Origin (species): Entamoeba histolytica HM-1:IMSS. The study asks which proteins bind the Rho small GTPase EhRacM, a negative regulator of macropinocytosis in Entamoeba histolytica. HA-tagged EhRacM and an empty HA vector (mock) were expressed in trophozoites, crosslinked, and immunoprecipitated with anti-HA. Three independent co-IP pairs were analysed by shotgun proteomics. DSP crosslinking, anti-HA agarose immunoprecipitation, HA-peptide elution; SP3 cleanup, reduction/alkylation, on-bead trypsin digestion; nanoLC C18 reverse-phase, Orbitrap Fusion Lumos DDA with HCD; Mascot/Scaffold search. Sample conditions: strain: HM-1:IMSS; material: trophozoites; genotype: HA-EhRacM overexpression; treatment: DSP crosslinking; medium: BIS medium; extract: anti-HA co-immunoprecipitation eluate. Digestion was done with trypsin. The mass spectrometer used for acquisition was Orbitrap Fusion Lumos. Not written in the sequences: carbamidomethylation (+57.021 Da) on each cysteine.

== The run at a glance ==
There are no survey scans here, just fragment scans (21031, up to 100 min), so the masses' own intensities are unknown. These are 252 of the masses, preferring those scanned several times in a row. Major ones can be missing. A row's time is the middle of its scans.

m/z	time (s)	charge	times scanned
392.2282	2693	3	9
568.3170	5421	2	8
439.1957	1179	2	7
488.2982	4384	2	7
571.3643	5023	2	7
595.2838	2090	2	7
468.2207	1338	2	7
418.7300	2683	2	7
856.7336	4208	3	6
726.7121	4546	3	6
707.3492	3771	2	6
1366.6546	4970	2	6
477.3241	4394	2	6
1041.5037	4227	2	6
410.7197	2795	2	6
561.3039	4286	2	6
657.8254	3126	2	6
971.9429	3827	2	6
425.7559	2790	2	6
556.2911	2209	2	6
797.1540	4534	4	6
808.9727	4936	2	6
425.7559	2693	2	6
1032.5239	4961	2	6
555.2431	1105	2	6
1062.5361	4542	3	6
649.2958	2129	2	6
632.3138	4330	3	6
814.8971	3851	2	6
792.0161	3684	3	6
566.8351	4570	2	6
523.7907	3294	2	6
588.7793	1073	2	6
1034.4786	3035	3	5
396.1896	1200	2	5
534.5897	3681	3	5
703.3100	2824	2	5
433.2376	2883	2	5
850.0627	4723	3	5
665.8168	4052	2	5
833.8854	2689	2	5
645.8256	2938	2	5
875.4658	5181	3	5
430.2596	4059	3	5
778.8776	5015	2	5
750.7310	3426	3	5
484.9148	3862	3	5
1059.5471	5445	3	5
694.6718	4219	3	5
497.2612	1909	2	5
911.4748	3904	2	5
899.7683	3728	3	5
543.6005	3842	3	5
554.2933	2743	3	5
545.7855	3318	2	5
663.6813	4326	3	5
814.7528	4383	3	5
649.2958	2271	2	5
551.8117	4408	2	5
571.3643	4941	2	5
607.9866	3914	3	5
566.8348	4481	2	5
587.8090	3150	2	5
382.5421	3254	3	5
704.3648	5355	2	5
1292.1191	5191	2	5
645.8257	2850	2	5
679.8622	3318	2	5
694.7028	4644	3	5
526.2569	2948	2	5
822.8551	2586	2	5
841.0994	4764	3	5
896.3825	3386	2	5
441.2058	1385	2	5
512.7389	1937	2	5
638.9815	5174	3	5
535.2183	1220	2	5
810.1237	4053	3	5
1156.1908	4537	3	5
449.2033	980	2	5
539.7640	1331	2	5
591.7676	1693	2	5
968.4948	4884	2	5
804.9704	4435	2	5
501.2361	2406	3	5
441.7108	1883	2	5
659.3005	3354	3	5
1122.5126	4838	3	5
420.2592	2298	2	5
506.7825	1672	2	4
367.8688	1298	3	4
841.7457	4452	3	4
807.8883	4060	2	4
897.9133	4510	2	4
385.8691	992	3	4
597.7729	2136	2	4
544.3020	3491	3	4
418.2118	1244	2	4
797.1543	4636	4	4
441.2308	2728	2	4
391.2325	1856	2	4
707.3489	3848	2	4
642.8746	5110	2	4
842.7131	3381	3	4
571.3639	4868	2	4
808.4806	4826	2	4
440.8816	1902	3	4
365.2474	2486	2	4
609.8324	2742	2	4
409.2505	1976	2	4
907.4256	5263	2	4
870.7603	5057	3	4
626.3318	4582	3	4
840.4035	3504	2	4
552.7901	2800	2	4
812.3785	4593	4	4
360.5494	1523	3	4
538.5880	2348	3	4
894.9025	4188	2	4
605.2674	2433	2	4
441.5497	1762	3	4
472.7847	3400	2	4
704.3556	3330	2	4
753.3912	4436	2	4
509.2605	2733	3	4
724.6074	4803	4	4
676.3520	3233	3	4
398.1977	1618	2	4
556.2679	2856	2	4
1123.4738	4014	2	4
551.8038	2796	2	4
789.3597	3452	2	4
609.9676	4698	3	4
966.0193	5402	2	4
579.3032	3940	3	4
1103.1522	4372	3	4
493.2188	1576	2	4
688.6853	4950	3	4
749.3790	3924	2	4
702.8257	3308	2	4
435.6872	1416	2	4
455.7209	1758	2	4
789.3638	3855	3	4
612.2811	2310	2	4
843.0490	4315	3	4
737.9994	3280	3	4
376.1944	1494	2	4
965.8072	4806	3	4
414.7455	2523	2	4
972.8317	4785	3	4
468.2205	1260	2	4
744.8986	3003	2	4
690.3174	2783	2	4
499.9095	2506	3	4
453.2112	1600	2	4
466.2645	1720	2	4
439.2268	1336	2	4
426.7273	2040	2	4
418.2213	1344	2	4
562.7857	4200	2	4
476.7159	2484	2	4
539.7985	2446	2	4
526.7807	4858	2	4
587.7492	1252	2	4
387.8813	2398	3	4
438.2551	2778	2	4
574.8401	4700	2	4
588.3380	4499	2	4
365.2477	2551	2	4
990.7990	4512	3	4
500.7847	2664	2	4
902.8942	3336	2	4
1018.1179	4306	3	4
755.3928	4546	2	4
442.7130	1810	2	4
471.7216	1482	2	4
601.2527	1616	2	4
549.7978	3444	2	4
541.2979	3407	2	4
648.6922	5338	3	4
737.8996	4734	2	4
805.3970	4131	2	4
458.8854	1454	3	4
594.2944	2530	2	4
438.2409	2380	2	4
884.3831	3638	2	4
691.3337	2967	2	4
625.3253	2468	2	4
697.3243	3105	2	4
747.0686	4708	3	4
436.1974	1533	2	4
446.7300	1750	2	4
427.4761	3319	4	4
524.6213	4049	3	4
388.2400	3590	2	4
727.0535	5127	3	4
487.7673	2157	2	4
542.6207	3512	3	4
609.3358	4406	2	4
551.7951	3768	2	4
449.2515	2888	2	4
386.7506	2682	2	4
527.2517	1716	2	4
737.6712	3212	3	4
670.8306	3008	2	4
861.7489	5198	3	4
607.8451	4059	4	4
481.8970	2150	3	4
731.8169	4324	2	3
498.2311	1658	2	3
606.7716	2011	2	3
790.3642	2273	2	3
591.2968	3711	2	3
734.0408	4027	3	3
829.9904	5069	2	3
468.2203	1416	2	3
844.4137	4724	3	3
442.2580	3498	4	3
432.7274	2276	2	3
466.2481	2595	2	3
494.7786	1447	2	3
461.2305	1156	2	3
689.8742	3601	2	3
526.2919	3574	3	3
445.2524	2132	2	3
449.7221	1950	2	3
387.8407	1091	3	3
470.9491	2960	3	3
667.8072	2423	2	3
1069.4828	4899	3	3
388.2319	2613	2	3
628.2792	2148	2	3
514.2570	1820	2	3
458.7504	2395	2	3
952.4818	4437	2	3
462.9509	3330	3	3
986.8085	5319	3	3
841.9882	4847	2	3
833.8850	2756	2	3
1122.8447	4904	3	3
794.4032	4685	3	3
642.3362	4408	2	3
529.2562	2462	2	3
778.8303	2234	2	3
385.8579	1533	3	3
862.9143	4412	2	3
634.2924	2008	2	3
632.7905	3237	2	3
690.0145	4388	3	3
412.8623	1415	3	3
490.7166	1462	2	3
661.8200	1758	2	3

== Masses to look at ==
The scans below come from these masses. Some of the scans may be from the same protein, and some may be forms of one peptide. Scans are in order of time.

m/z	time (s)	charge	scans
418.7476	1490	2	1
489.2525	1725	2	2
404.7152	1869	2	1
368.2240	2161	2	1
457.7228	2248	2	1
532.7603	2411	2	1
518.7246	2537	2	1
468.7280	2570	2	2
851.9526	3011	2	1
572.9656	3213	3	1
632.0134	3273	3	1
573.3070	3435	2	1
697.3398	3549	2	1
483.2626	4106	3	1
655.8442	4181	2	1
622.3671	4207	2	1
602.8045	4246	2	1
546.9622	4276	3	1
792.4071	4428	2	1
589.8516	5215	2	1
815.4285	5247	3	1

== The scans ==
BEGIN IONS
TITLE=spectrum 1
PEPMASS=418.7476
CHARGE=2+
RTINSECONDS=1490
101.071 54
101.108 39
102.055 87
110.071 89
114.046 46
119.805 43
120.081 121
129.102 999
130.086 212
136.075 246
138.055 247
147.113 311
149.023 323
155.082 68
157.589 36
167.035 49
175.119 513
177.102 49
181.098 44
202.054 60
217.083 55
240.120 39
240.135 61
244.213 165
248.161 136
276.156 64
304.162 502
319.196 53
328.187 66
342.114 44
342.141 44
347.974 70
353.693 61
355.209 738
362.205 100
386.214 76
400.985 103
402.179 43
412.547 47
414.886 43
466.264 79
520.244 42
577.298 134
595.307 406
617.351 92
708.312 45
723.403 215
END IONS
Annotated peaks: y1 +K at 147.113; y2 +T at 248.161; y3 +A at 319.196; y4 +F at 466.264; y5 +E at 595.307; y6 +K at 723.403; y6^2 at 362.205; y1-H2O at 129.102; y1-NH3 at 130.086; y5-H2O at 577.298; y6-NH3^2 at 353.693; imm(K) at 101.108; imm(E) at 102.055; imm(F) at 120.081
Putative peptide: LKEFATK - 0.98
From: Beta'-coat protein (EHI_118050, C4LYY9)

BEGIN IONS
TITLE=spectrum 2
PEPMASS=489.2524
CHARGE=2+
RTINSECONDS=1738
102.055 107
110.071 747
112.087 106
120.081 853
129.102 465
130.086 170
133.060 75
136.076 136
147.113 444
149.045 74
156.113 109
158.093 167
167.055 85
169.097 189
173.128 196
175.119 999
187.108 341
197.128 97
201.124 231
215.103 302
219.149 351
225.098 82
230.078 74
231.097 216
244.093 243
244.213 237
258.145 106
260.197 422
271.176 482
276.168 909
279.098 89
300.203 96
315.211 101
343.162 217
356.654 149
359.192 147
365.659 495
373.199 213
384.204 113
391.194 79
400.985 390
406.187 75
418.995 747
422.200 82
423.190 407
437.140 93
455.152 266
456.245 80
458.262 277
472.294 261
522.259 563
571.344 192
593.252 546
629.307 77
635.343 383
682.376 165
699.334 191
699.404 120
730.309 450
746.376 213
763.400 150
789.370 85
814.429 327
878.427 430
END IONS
Annotated peaks: y1 +K at 147.113; y3 +M(ox)E at 423.190; y4 +V at 522.259; y5 +I at 635.343; y6 +Q at 763.400; y7 +D at 878.427; b2 +VD at 215.103; b3 +Q at 343.162; b4 +I at 456.245; y1-H2O at 129.102; y1-NH3 at 130.086; y2-H2O at 258.145; y3-CH4SO at 359.192; y4-CH4SO at 458.262; y5-CH4SO at 571.344; y6-CH4SO at 699.404; y6-NH3 at 746.376; y6-H2O^2 at 373.199; y7-CH4SO at 814.429; a2 at 187.108; imm(E) at 102.055
Putative peptide: VDQIVM(ox)EK - 0.99
From: Beta'-coat protein (EHI_118050, C4LYY9)

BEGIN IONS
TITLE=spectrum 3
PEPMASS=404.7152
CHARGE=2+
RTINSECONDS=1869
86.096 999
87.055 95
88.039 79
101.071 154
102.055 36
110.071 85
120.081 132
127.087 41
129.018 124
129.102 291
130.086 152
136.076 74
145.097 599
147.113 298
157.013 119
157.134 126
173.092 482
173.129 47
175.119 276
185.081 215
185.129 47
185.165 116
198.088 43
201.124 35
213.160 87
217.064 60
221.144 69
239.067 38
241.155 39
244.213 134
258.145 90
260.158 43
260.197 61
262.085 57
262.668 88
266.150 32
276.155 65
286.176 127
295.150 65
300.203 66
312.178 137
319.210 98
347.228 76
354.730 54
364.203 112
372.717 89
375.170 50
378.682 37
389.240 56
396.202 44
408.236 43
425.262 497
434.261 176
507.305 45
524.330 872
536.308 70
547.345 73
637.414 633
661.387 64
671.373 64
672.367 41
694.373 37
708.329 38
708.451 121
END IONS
Annotated peaks: y1 +K at 147.113; y2 +L at 260.197; y3 +S at 347.228; y4 +S at 434.261; y5 +L at 547.345; y6 +N at 661.387; b2 +M(ox)N at 262.085; b3 +L at 375.170; y1-H2O at 129.102; y1-NH3 at 130.086; b2-CH4SO at 198.088; prec-CH4SO^2 at 372.717; prec-NH3^2 at 396.202; imm(L/I) at 86.096; imm(N) at 87.055
Putative peptide: M(ox)NLSSLK - 0.99
From: Beta'-coat protein (EHI_118050, C4LYY9)
Likely co-fragmented peptide: TAIVLHR (2+, m/z 405.25): b2 at 173.092; y1 at 175.119; b3 at 286.176; y2 at 312.178; y3 at 425.262; y4 at 524.330; y5 at 637.414; y6 at 708.451

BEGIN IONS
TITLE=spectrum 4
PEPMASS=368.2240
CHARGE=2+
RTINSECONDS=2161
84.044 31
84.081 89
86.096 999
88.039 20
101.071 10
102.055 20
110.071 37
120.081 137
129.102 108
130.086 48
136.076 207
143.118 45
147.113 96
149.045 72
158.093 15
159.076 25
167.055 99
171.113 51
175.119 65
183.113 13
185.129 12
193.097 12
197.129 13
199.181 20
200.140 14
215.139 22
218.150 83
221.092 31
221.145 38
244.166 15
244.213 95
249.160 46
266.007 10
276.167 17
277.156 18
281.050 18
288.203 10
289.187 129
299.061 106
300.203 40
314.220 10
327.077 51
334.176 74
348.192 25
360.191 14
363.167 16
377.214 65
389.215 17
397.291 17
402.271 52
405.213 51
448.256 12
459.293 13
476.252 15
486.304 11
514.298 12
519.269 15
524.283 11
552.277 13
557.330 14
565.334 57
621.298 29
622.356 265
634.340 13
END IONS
Annotated peaks: y1 +K at 147.113; y2 +A at 218.150; y3 +A at 289.187; y4 +I at 402.271; y5 +Y at 565.334; y6 +G at 622.356; b2 +LG at 171.113; b3 +Y at 334.176; y1-H2O at 129.102; y1-NH3 at 130.086; y2-H2O at 200.140; a2 at 143.118; internal IA at 185.129; internal GY-CO at 193.097; internal GY at 221.092; internal YI-CO at 249.160; internal YI at 277.156; internal YIA at 348.192; internal GYIA at 405.213; imm(K-NH3) at 84.081; imm(L/I) at 86.096; imm(Y) at 136.076
Putative peptide: LGYIAAK - 0.99
From: Beta'-coat protein (EHI_118050, C4LYY9)

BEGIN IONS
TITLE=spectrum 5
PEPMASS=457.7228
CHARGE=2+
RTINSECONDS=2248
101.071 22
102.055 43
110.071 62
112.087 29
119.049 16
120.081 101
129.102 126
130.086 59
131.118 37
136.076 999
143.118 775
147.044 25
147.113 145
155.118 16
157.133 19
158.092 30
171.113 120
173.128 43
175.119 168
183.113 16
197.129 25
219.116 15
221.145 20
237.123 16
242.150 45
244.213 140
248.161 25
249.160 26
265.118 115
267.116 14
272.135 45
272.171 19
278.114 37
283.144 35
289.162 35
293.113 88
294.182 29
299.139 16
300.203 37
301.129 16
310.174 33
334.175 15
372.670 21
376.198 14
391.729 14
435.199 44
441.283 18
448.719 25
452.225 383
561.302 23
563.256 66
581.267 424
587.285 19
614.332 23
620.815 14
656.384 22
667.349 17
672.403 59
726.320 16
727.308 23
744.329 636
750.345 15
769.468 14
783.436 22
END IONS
Annotated peaks: y1 +R at 175.119; y2 +N at 289.162; y3 +Y at 452.225; y4 +E at 581.267; y5 +Y at 744.329; y5^2 at 372.670; b2 +GL at 171.113; b3 +Y at 334.175; y1-NH3 at 158.092; y2-NH3 at 272.135; y3-NH3 at 435.199; y4-H2O at 563.256; y5-H2O at 726.320; y5-NH3 at 727.308; a2 at 143.118; prec-H2O^2 at 448.719; internal YE-CO at 265.118; internal YN at 278.114; internal YE at 293.113; imm(E) at 102.055; imm(R-NH3) at 112.087; imm(Y) at 136.076
Putative peptide: GLYEYNR - 0.99
From: Uncharacterized protein (EHI_000250, C4LZ88)

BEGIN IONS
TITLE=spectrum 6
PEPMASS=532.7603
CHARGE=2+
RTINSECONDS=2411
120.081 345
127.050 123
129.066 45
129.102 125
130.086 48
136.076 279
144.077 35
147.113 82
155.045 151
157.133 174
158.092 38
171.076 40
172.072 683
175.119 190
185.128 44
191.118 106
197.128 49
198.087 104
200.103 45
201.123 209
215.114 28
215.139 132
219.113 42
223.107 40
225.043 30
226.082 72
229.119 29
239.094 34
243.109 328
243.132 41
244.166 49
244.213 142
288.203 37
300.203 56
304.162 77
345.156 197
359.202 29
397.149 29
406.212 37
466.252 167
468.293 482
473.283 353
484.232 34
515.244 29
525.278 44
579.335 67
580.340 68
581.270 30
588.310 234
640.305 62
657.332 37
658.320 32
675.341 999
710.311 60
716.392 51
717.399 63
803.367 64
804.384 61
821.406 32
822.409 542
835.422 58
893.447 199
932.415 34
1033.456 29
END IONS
Annotated peaks: y1 +R at 175.119; y2 +L at 288.203; y4 +GQ at 473.283; y5 +D at 588.310; y6 +S at 675.341; y7 +F at 822.409; y8 +A at 893.447; b2 +GN at 172.072; b3 +A at 243.109; y1-NH3 at 158.092; y6-H2O at 657.332; y6-NH3 at 658.320; b2-NH3 at 155.045; b3-NH3 at 226.082; a2 at 144.077; a3 at 215.114; internal AF-CO at 191.118; internal AF at 219.113; imm(F) at 120.081
Putative peptide: GNAFSDGQLR - 0.99
From: NAD synthetase, putative (EHI_134830, C4M032)

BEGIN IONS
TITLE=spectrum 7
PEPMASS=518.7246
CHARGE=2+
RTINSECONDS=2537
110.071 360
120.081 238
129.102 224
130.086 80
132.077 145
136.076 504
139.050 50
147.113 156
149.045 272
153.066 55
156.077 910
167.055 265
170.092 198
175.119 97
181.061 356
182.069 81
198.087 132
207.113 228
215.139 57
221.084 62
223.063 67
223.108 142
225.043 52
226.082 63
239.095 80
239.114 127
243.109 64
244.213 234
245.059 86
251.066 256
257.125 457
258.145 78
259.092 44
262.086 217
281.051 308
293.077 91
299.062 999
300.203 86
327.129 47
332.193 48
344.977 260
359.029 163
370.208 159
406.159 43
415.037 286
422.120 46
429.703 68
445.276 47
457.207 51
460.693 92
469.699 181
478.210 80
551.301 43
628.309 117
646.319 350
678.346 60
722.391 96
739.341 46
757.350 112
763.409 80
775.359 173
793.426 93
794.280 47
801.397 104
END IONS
Annotated peaks: y1 +H at 156.077; y2 +T at 257.125; y3 +L at 370.208; y5 +EF at 646.319; y6 +E at 775.359; b2 +NM(ox) at 262.086; y2-H2O at 239.114; y5-H2O at 628.309; y6-H2O at 757.350; b2-CH4SO at 198.087; b2-NH3 at 245.059; b3-CH4SO at 327.129; internal EEF at 406.159; imm(H) at 110.071; imm(F) at 120.081
Putative peptide: NM(ox)EEFLTH - 0.99
From: NAD synthetase, putative (EHI_134830, C4M032)

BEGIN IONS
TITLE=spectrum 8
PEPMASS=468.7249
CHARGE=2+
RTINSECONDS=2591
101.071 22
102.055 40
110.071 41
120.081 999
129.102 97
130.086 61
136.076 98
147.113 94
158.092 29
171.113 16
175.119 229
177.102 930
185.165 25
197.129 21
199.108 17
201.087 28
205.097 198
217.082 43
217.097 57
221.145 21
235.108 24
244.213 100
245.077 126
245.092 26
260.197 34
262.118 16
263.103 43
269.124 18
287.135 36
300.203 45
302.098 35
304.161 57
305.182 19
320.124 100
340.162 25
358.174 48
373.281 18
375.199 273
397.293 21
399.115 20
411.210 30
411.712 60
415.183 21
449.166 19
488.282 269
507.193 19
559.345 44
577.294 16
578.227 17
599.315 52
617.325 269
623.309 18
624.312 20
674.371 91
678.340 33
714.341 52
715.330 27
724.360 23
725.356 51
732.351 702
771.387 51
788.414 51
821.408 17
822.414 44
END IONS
Annotated peaks: y1 +R at 175.119; y2 +E at 304.161; y3 +A at 375.199; y4 +I at 488.282; y5 +E at 617.325; y6 +D at 732.351; b2 +GF at 205.097; b3 +D at 320.124; b4 +E at 449.166; y1-NH3 at 158.092; y2-NH3 at 287.135; y3-NH3 at 358.174; y5-H2O at 599.315; y6-H2O at 714.341; y6-NH3 at 715.330; a2 at 177.102; internal AE at 201.087; internal DE-CO at 217.082; internal FD-CO at 235.108; internal DE at 245.077; internal FD at 263.103; imm(E) at 102.055; imm(F) at 120.081
Putative peptide: GFDEIAER - 0.99
From: Beta'-coat protein (EHI_118050, C4LYY9)

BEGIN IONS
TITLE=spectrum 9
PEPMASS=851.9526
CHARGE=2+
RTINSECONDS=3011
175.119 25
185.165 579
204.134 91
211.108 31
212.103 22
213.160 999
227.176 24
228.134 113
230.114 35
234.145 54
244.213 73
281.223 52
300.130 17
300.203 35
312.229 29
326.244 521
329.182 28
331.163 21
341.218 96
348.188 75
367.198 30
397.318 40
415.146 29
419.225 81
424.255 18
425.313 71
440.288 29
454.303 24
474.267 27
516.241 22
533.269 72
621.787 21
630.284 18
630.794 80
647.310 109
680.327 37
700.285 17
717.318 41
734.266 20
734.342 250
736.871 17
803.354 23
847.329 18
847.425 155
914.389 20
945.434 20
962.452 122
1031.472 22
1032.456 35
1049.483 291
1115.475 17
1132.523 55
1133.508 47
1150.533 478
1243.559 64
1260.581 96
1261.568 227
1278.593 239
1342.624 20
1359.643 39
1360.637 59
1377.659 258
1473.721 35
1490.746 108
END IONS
Annotated peaks: y2 +SK at 234.145; y3 +N at 348.188; y4 +A at 419.225; y5 +N at 533.269; y6 +N at 647.310; y7 +S at 734.342; y8 +L at 847.425; y9 +D at 962.452; y10 +S at 1049.483; y11 +T at 1150.533; y12 +Q at 1278.593; y13 +V at 1377.659; y14 +I at 1490.746; b2 +VI at 213.160; b3 +I at 326.244; b4 +V at 425.313; y3-NH3 at 331.163; y5-NH3 at 516.241; y6-NH3 at 630.284; y7-NH3 at 717.318; y9-NH3 at 945.434; y10-H2O at 1031.472; y10-NH3 at 1032.456; y11-H2O at 1132.523; y11-NH3 at 1133.508; y12-H2O at 1260.581; y12-NH3 at 1261.568; y12-H2O^2 at 630.794; y13-H2O at 1359.643; y13-NH3 at 1360.637; y13-H2O^2 at 680.327; y14-NH3 at 1473.721; y14-H2O^2 at 736.871; a2 at 185.165; a4 at 397.318; internal QT-H2O at 212.103; internal II at 227.176; internal VQ at 228.134; internal QT at 230.114; internal NNA at 300.130; internal VQT at 329.182; internal IVQ at 341.218; internal IIVQ at 454.303
Putative peptide: VIIVQTSDLSNNANSK - 0.99
From: Uncharacterized protein (EHI_185450, B1N494)

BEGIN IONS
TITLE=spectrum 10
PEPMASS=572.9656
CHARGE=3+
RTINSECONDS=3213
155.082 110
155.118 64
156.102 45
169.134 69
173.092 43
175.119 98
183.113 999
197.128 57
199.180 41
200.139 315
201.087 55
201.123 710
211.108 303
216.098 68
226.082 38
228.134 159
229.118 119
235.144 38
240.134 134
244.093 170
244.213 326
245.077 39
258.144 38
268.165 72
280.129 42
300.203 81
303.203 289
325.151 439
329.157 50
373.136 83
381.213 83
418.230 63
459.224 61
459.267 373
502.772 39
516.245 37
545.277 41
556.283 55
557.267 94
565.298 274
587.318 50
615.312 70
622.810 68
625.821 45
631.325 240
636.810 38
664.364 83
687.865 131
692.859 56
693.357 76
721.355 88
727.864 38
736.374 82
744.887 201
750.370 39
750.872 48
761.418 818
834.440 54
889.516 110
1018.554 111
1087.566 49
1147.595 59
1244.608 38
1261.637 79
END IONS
Annotated peaks: y3 +GVK at 303.203; y4 +D at 418.230; y5 +F at 565.298; y6 +V at 664.364; y7 +P at 761.418; y7^2 at 381.213; y8 +K at 889.516; y9 +E at 1018.554; y10 +E at 1147.595; y11 +N at 1261.637; y11^2 at 631.325; y12^2 +L at 687.865; y13^2 +N at 744.887; b2 +EV at 229.118; y11-NH3 at 1244.608; y11-NH3^2 at 622.810; y13-NH3^2 at 736.374; b2-H2O at 211.108; b3-H2O at 325.151; a2 at 201.123; internal PV-CO at 169.134; internal PV at 197.128; internal NL-CO at 200.139; internal NE-CO at 216.098; internal NE-H2O at 226.082; internal NL at 228.134; internal EK-H2O at 240.134; internal NE at 244.093; internal EK at 258.144; internal NEE at 373.136; internal PVFD at 459.224; internal PVFDG at 516.245; internal PVFDGV at 615.312
Putative peptide: EVNLNEEKPVFDGVK - 0.99
From: Beta'-coat protein (EHI_118050, C4LYY9)

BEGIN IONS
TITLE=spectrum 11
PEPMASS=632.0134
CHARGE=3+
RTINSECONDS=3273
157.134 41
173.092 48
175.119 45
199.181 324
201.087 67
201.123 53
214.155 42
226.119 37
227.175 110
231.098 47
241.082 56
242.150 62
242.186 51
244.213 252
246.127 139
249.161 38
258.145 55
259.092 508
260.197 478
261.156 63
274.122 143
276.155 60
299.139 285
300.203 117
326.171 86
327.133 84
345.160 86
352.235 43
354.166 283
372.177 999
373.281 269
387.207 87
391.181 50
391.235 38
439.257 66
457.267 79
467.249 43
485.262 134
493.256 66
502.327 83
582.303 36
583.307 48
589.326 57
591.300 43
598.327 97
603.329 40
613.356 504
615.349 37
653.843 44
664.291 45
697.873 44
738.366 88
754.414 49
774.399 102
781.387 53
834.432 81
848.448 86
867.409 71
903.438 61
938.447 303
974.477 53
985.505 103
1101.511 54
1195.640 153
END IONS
Annotated peaks: y2 +NK at 261.156; y5 +SIQ at 589.326; y8 +STA at 848.448; y9 +H at 985.505; y9^2 at 493.256; y11 +PI at 1195.640; y11^2 at 598.327; y13^2 +AQ at 697.873; y14^2 +L at 754.414; y15^2 +C at 834.432; b2 +IL at 227.175; b3 +C at 387.207; y12-NH3^2 at 653.843; a2 at 199.181
Putative peptide: ILCLAQPIHSTASIQNK - 0.99
From: NAD synthetase, putative (EHI_134830, C4M032)
Likely co-fragmented peptide: YYAEFTVDEK (2+, m/z 632.79): y2 at 276.155; b2 at 327.133; y3 at 391.181; y5 at 591.300; y6 at 738.366; y7 at 867.409; y8 at 938.447; y9 at 1101.511

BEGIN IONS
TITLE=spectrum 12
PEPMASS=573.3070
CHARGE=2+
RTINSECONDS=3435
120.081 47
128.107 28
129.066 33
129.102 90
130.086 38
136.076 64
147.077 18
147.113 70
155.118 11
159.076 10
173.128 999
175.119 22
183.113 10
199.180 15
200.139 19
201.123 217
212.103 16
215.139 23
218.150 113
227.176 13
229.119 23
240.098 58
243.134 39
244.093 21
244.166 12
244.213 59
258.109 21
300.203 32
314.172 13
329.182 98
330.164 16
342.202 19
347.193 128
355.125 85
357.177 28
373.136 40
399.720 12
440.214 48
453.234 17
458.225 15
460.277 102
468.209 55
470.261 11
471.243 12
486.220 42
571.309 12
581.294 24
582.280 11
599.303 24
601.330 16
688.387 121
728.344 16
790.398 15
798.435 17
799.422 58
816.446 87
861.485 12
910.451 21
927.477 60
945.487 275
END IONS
Annotated peaks: y1 +K at 147.113; y2 +A at 218.150; y3 +E at 347.193; y4 +I at 460.277; y6 +DL at 688.387; y7 +Q at 816.446; y8 +E at 945.487; b2 +SI at 201.123; b3 +E at 330.164; b4 +Q at 458.225; b7 +DLI at 799.422; y1-H2O at 129.102; y1-NH3 at 130.086; y2-H2O at 200.139; y3-H2O at 329.182; y7-H2O at 798.435; y7-H2O^2 at 399.720; y8-H2O at 927.477; b2-H2O at 183.113; b4-H2O at 440.214; b8-H2O at 910.451; a2 at 173.128; internal LI-CO at 199.180; internal IE-CO at 215.139; internal LI at 227.176; internal DL at 229.119; internal EQ-H2O at 240.098; internal IE at 243.134; internal QD at 244.093; internal EQ at 258.109; internal IEA at 314.172; internal DLI at 342.202; internal EQD-H2O at 355.125; internal QDL at 357.177; internal EQD at 373.136; internal QDLI at 470.261; internal DLIE at 471.243; internal IEQD at 486.220
Putative peptide: SIEQDLIEAK - 0.99
From: Beta'-coat protein (EHI_118050, C4LYY9)

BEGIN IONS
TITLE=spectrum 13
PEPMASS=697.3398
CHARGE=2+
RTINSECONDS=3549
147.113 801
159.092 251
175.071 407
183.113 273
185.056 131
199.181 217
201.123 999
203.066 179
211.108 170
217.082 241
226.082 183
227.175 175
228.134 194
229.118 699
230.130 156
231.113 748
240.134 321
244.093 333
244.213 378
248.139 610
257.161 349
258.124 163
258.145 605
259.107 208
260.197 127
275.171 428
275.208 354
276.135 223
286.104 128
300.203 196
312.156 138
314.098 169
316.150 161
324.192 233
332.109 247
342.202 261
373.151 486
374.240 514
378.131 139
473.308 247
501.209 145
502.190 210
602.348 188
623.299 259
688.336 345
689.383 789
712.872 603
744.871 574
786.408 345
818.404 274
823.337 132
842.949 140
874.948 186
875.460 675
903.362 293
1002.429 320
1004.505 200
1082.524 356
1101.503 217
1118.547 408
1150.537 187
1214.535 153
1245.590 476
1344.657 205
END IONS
Annotated peaks: y1 +K at 147.113; y2 +Q at 275.171; y3 +V at 374.240; y4 +V at 473.308; y5 +E at 602.348; y6 +S at 689.383; y7 +W at 875.460; y8 +E at 1004.505; y9 +N at 1118.547; b2 +QF at 276.135; y2-H2O at 257.161; y2-NH3 at 258.145; b2-H2O at 258.124; b2-NH3 at 259.107; b3-NH3 at 373.151; b4-H2O at 501.209; b4-NH3 at 502.190; b7-H2O at 903.362; b8-H2O at 1002.429; b9-H2O at 1101.503; a2 at 248.139; prec-H2O^2 at 688.336; internal EV-CO at 201.123; internal EV-H2O at 211.108; internal SE at 217.082; internal NE-H2O at 226.082; internal VQ at 228.134; internal EV at 229.118; internal NE at 244.093; internal SEV at 316.150; imm(W) at 159.092
Putative peptide: QFNEWSEVVQK - 0.99
From: NAD synthetase, putative (EHI_134830, C4M032)

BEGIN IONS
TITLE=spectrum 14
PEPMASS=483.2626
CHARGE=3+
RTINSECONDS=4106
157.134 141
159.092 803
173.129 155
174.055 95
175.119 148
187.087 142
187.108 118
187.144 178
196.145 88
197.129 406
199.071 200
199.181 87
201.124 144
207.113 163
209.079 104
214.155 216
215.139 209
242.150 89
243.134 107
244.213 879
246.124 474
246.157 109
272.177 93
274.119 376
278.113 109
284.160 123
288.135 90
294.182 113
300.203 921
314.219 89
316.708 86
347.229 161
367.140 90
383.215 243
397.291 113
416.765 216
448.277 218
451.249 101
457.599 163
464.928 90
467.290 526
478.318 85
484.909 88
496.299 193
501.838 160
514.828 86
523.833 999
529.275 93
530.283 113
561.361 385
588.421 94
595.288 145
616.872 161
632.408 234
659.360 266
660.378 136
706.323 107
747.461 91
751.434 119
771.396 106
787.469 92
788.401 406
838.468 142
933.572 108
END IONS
Annotated peaks: y1 +R at 175.119; y2 +A at 246.157; y3 +H at 383.215; y4 +L at 496.299; y5 +Y at 659.360; y6 +E at 788.401; y7^2 +I at 451.249; y9^2 +SA at 530.283; b2 +QL at 242.150; b6 at 660.378; b5-H2O at 529.275; a2 at 214.155
Putative peptide: QLFSAIEYLHAR - 0.99
From: cyclin-dependent kinase (EHI_105300, C4M134)

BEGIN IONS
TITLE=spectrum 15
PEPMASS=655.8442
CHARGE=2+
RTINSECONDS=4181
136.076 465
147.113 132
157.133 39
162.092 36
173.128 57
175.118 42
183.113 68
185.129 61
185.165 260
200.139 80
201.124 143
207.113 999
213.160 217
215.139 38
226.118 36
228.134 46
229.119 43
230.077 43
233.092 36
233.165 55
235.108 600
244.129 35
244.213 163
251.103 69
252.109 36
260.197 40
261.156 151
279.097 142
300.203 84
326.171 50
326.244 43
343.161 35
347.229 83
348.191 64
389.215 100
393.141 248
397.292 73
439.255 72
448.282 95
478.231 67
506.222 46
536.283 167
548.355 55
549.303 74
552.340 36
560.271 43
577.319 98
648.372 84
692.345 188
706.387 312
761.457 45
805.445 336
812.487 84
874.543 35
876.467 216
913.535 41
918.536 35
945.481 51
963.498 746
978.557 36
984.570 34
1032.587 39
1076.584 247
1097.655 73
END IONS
Annotated peaks: y1 +K at 147.113; y2 +L at 260.197; y3 +S at 347.229; y4 +T at 448.282; y5 +E at 577.319; y6 +D at 692.345; y8 +AL at 876.467; y9 +S at 963.498; y10 +I at 1076.584; b2 +SF at 235.108; b3 +I at 348.191; y9-H2O at 945.481; a2 at 207.113; internal AL-CO at 157.133; internal IS-CO at 173.128; internal IS-H2O at 183.113; internal AL at 185.129; internal IS at 201.124; internal LD at 229.119
Putative peptide: SFISALDETSLK - 0.99
From: NAD synthetase, putative (EHI_134830, C4M032)
Likely co-fragmented peptide: IVLATPVEIIKN (2+, m/z 655.41): b2 at 213.160; y2 at 261.156; b3 at 326.244; y7 at 812.487; y8 at 913.535; y9 at 984.570; y10 at 1097.655

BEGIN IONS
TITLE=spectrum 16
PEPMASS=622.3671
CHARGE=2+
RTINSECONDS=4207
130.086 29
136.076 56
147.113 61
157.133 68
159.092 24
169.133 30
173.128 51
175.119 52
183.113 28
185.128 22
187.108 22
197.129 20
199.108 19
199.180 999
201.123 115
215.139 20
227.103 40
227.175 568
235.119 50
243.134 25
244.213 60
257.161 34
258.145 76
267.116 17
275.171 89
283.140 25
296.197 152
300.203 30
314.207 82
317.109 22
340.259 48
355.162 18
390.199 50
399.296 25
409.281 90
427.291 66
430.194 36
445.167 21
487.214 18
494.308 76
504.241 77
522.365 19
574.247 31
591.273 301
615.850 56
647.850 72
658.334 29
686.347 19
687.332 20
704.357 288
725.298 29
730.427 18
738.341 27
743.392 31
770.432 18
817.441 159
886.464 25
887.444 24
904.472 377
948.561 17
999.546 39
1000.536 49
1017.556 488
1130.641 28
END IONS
Annotated peaks: y1 +K at 147.113; y2 +Q at 275.171; y3 +D at 390.199; y4 +N at 504.241; y5 +S at 591.273; y6 +L at 704.357; y7 +L at 817.441; y8 +S at 904.472; y9 +L at 1017.556; y10 +I at 1130.641; b2 +LI at 227.175; b3 +L at 340.259; b4 +S at 427.291; y1-NH3 at 130.086; y2-H2O at 257.161; y2-NH3 at 258.145; y4-NH3 at 487.214; y5-NH3 at 574.247; y6-H2O at 686.347; y6-NH3 at 687.332; y8-H2O at 886.464; y8-NH3 at 887.444; y9-H2O at 999.546; y9-NH3 at 1000.536; b4-H2O at 409.281; b5-H2O at 522.365; a2 at 199.180; a4 at 399.296; internal LS-CO at 173.128; internal LS-H2O at 183.113; internal LS at 201.123; internal ILS-H2O at 296.197; internal ILS at 314.207; internal SND at 317.109; internal LSND at 430.194; internal SNDQ at 445.167
Putative peptide: LILSLLSNDQK - 0.99
From: Beta'-coat protein (EHI_118050, C4LYY9)

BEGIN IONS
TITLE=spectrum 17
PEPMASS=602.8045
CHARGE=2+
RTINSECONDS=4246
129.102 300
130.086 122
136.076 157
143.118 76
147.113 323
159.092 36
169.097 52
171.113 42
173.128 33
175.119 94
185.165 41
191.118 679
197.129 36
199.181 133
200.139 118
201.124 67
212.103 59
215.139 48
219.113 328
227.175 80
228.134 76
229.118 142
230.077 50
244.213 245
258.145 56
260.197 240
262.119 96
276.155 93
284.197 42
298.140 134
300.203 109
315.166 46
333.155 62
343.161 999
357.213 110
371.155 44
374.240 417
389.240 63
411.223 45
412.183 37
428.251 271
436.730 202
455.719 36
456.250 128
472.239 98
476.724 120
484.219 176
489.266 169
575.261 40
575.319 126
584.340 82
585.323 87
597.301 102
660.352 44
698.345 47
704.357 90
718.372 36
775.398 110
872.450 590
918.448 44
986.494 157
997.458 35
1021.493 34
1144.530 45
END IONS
Annotated peaks: y1 +K at 147.113; y2 +E at 276.155; y3 +I at 389.240; y4 +W at 575.319; y5 +E at 704.357; y6 +A at 775.398; y7 +P at 872.450; y7^2 at 436.730; y8 +N at 986.494; b2 +AF at 219.113; b3 +N at 333.155; y1-H2O at 129.102; y1-NH3 at 130.086; y2-H2O at 258.145; b5-NH3 at 484.219; a2 at 191.118; internal PAE at 298.140; internal NPAE at 412.183; internal PAEWI at 597.301; imm(W) at 159.092
Putative peptide: AFNPAEWIEK - 0.99
From: NAD synthetase, putative (EHI_134830, C4M032)

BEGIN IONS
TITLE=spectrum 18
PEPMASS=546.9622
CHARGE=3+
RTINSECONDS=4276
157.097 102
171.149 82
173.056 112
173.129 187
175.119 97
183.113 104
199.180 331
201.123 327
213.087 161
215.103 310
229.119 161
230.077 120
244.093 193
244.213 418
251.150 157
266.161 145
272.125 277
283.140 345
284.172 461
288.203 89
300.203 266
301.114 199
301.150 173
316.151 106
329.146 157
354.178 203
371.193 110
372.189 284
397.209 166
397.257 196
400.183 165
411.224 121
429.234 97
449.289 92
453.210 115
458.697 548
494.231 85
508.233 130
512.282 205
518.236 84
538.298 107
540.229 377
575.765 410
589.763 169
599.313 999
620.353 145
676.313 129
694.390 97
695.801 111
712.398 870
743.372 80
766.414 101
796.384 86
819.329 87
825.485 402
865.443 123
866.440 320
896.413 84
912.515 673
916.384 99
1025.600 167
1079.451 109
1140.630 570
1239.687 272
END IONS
Annotated peaks: y2 +HK at 284.172; y3 +L at 397.257; y4 +D at 512.282; y5 +S at 599.313; y6 +I at 712.398; y7 +L at 825.485; y8 +S at 912.515; y9 +L at 1025.600; y10 +D at 1140.630; y11 +V at 1239.687; y11^2 at 620.353; b3 +AGD at 244.093; b4 +G at 301.114; b5 +V at 400.183; y2-H2O at 266.161; y6-H2O at 694.390; b9-H2O at 796.384; a5 at 372.189; internal GDG at 230.077; internal DGV at 272.125; internal DLS at 316.151; internal GDGV at 329.146; internal DGVV at 371.193; internal DLSL at 429.234; internal SDLH at 453.210
Putative peptide: AGDGVVDLSLISDLHK - 0.99
From: NAD synthetase, putative (EHI_134830, C4M032)

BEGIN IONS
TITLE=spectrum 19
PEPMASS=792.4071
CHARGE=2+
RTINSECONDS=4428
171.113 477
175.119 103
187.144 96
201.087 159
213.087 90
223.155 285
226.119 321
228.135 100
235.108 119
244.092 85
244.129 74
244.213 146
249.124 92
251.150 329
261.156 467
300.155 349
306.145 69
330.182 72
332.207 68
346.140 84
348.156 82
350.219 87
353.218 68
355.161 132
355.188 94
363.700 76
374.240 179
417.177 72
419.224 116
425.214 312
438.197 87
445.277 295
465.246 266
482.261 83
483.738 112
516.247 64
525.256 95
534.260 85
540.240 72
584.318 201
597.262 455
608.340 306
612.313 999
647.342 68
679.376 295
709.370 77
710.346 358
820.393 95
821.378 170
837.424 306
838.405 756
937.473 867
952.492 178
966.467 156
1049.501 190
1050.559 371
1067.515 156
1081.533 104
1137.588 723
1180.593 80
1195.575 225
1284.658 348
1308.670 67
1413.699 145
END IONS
Annotated peaks: y1 +R at 175.119; y3 +YS at 425.214; y4 +D at 540.240; y5 +G at 597.262; y6 +L at 710.346; y7 +Q at 838.405; y8 +V at 937.473; y9 +L at 1050.559; y10 +S at 1137.588; y11 +F at 1284.658; y12 +E at 1413.699; b2 +VA at 171.113; b3 +E at 300.155; b5 +FS at 534.260; b6 +L at 647.342; y7-H2O at 820.393; y7-NH3 at 821.378; b5-H2O at 516.247; internal AE at 201.087; internal VQ at 228.135; internal FS at 235.108; internal AEF at 348.156
Putative peptide: VAEFSLVQLGDYSR - 0.99
From: Beta'-coat protein (EHI_118050, C4LYY9)
Likely co-fragmented peptide: HIVDFPQETLNECLAYAINK (3+, m/z 792.40): b2 at 251.150; y2 at 261.156; b3 at 350.219; y3 at 374.240; y4 at 445.277; b4 at 465.246; y5 at 608.340; b5 at 612.313; y6 at 679.376; b6 at 709.370; b7 at 837.424; y8 at 952.492; b8 at 966.467; b9 at 1067.515; y9 at 1081.533; b10 at 1180.593; y10 at 1195.575

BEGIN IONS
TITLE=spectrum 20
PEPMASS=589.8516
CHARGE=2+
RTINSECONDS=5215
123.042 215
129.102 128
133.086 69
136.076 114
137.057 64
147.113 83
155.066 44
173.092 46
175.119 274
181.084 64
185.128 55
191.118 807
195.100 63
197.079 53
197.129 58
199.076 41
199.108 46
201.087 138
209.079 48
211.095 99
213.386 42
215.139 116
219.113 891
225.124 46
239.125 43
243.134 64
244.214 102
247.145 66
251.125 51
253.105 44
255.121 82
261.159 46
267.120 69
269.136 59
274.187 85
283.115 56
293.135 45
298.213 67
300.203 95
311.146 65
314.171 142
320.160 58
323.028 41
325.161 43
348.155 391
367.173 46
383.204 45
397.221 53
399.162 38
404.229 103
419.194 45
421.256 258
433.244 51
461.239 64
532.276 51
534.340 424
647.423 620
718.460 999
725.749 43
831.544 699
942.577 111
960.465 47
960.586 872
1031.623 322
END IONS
Annotated peaks: y1 +R at 175.119; y2 +V at 274.187; y3 +F at 421.256; y4 +L at 534.340; y5 +L at 647.423; y6 +A at 718.460; y7 +L at 831.544; y8 +E at 960.586; y9 +A at 1031.623; b2 +FA at 219.113; b3 +E at 348.155; b4 +L at 461.239; b5 +A at 532.276; y3-NH3 at 404.229; y8-H2O at 942.577; a2 at 191.118; a3 at 320.160; a4 at 433.244; internal AE-CO at 173.092; internal LA at 185.128; internal AE at 201.087; internal EL-CO at 215.139; internal EL-H2O at 225.124; internal EL at 243.134; internal FV at 247.145; internal LF at 261.159; internal LAL at 298.213; internal AEL at 314.171
Putative peptide: FAELALLFVR - 0.99
From: Beta'-coat protein (EHI_118050, C4LYY9)

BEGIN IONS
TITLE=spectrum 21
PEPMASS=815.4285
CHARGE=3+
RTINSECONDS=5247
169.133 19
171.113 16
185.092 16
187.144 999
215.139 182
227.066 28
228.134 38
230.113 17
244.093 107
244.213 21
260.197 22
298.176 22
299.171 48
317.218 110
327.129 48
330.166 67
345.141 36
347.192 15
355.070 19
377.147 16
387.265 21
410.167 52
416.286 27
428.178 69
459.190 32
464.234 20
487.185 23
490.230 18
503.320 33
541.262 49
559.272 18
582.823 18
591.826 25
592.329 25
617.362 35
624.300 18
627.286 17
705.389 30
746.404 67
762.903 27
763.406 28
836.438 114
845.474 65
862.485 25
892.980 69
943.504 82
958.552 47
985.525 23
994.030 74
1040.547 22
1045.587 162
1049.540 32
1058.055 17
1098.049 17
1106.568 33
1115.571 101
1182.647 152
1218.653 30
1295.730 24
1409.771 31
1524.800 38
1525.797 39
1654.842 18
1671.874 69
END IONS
Annotated peaks: y2 +LK at 260.197; y3 +G at 317.218; y4 +V at 416.286; y5 +S at 503.320; y6 +N at 617.362; y7 +E at 746.404; y8 +V at 845.474; y9 +L at 958.552; y10 +S at 1045.587; y11 +H at 1182.647; y11^2 at 591.826; y12 +L at 1295.730; y13 +N at 1409.771; y13^2 at 705.389; y14 +D at 1524.800; y14^2 at 762.903; y15 +F at 1671.874; y15^2 at 836.438; y16^2 +I at 892.980; y17^2 +T at 943.504; y18^2 +T at 994.030; y19^2 +Q at 1058.055; y20^2 +D at 1115.571; b2 +TI at 215.139; b3 +D at 330.166; b5 +QT at 559.272; y11-H2O^2 at 582.823; y15-NH3 at 1654.842; y19-NH3^2 at 1049.540; y20-H2O^2 at 1106.568; b5-H2O at 541.262; a2 at 187.144; internal GL at 171.113; internal NL at 228.134; internal QT at 230.113; internal DQ at 244.093; internal DQT-H2O at 327.129; internal DQT at 345.141; internal FDN at 377.147; internal IFDN at 490.230; y11^2 13C at 592.329; y14^2 13C at 763.406; y14 13C at 1525.797
Putative peptide: TIDQTTIFDNLHSLVENSVGLK - 0.99
From: NAD synthetase, putative (EHI_134830, C4M032)

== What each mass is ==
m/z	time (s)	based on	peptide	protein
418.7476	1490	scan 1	LKEFATK	Beta'-coat protein (C4LYY9)
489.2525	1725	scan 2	VDQIVM(ox)EK	Beta'-coat protein (C4LYY9)
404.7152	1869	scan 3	M(ox)NLSSLK	Beta'-coat protein (C4LYY9)
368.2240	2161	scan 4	LGYIAAK	Beta'-coat protein (C4LYY9)
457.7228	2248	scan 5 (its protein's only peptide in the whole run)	GLYEYNR	Uncharacterized protein (C4LZ88) (rests on one peptide)
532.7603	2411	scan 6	GNAFSDGQLR	NAD synthetase, putative (C4M032)
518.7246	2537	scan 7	NM(ox)EEFLTH	NAD synthetase, putative (C4M032)
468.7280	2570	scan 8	GFDEIAER	Beta'-coat protein (C4LYY9)
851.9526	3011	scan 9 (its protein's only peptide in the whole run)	VIIVQTSDLSNNANSK	Uncharacterized protein (B1N494) (rests on one peptide)
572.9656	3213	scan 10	EVNLNEEKPVFDGVK	Beta'-coat protein (C4LYY9)
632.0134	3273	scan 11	ILCLAQPIHSTASIQNK	NAD synthetase, putative (C4M032)
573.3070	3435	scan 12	SIEQDLIEAK	Beta'-coat protein (C4LYY9)
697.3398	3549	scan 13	QFNEWSEVVQK	NAD synthetase, putative (C4M032)
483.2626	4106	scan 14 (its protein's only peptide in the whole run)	QLFSAIEYLHAR	cyclin-dependent kinase (C4M134) (rests on one peptide)
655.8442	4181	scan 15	SFISALDETSLK	NAD synthetase, putative (C4M032)
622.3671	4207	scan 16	LILSLLSNDQK	Beta'-coat protein (C4LYY9)
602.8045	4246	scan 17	AFNPAEWIEK	NAD synthetase, putative (C4M032)
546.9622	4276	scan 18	AGDGVVDLSLISDLHK	NAD synthetase, putative (C4M032)
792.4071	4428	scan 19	VAEFSLVQLGDYSR	Beta'-coat protein (C4LYY9)
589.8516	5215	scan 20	FAELALLFVR	Beta'-coat protein (C4LYY9)
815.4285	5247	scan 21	TIDQTTIFDNLHSLVENSVGLK	NAD synthetase, putative (C4M032)

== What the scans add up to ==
- Scans 1, 2, 3, 4, 8, 10, 12, 16, 19 and 20: 10 peptides of Beta'-coat protein (EHI_118050, C4LYY9). These scans cover residues 622-631, 677-690, 718-728, 741-747, 750-757, 768-774, 786-792 and 802-834 of its 866 residues.
- Scans 6, 7, 11, 13, 15, 17, 18 and 21: 8 peptides of NAD synthetase, putative (EHI_134830, C4M032). These scans cover residues 24-33, 81-97, 111-142, 184-199, 257-279 and 299-306 of its 306 residues.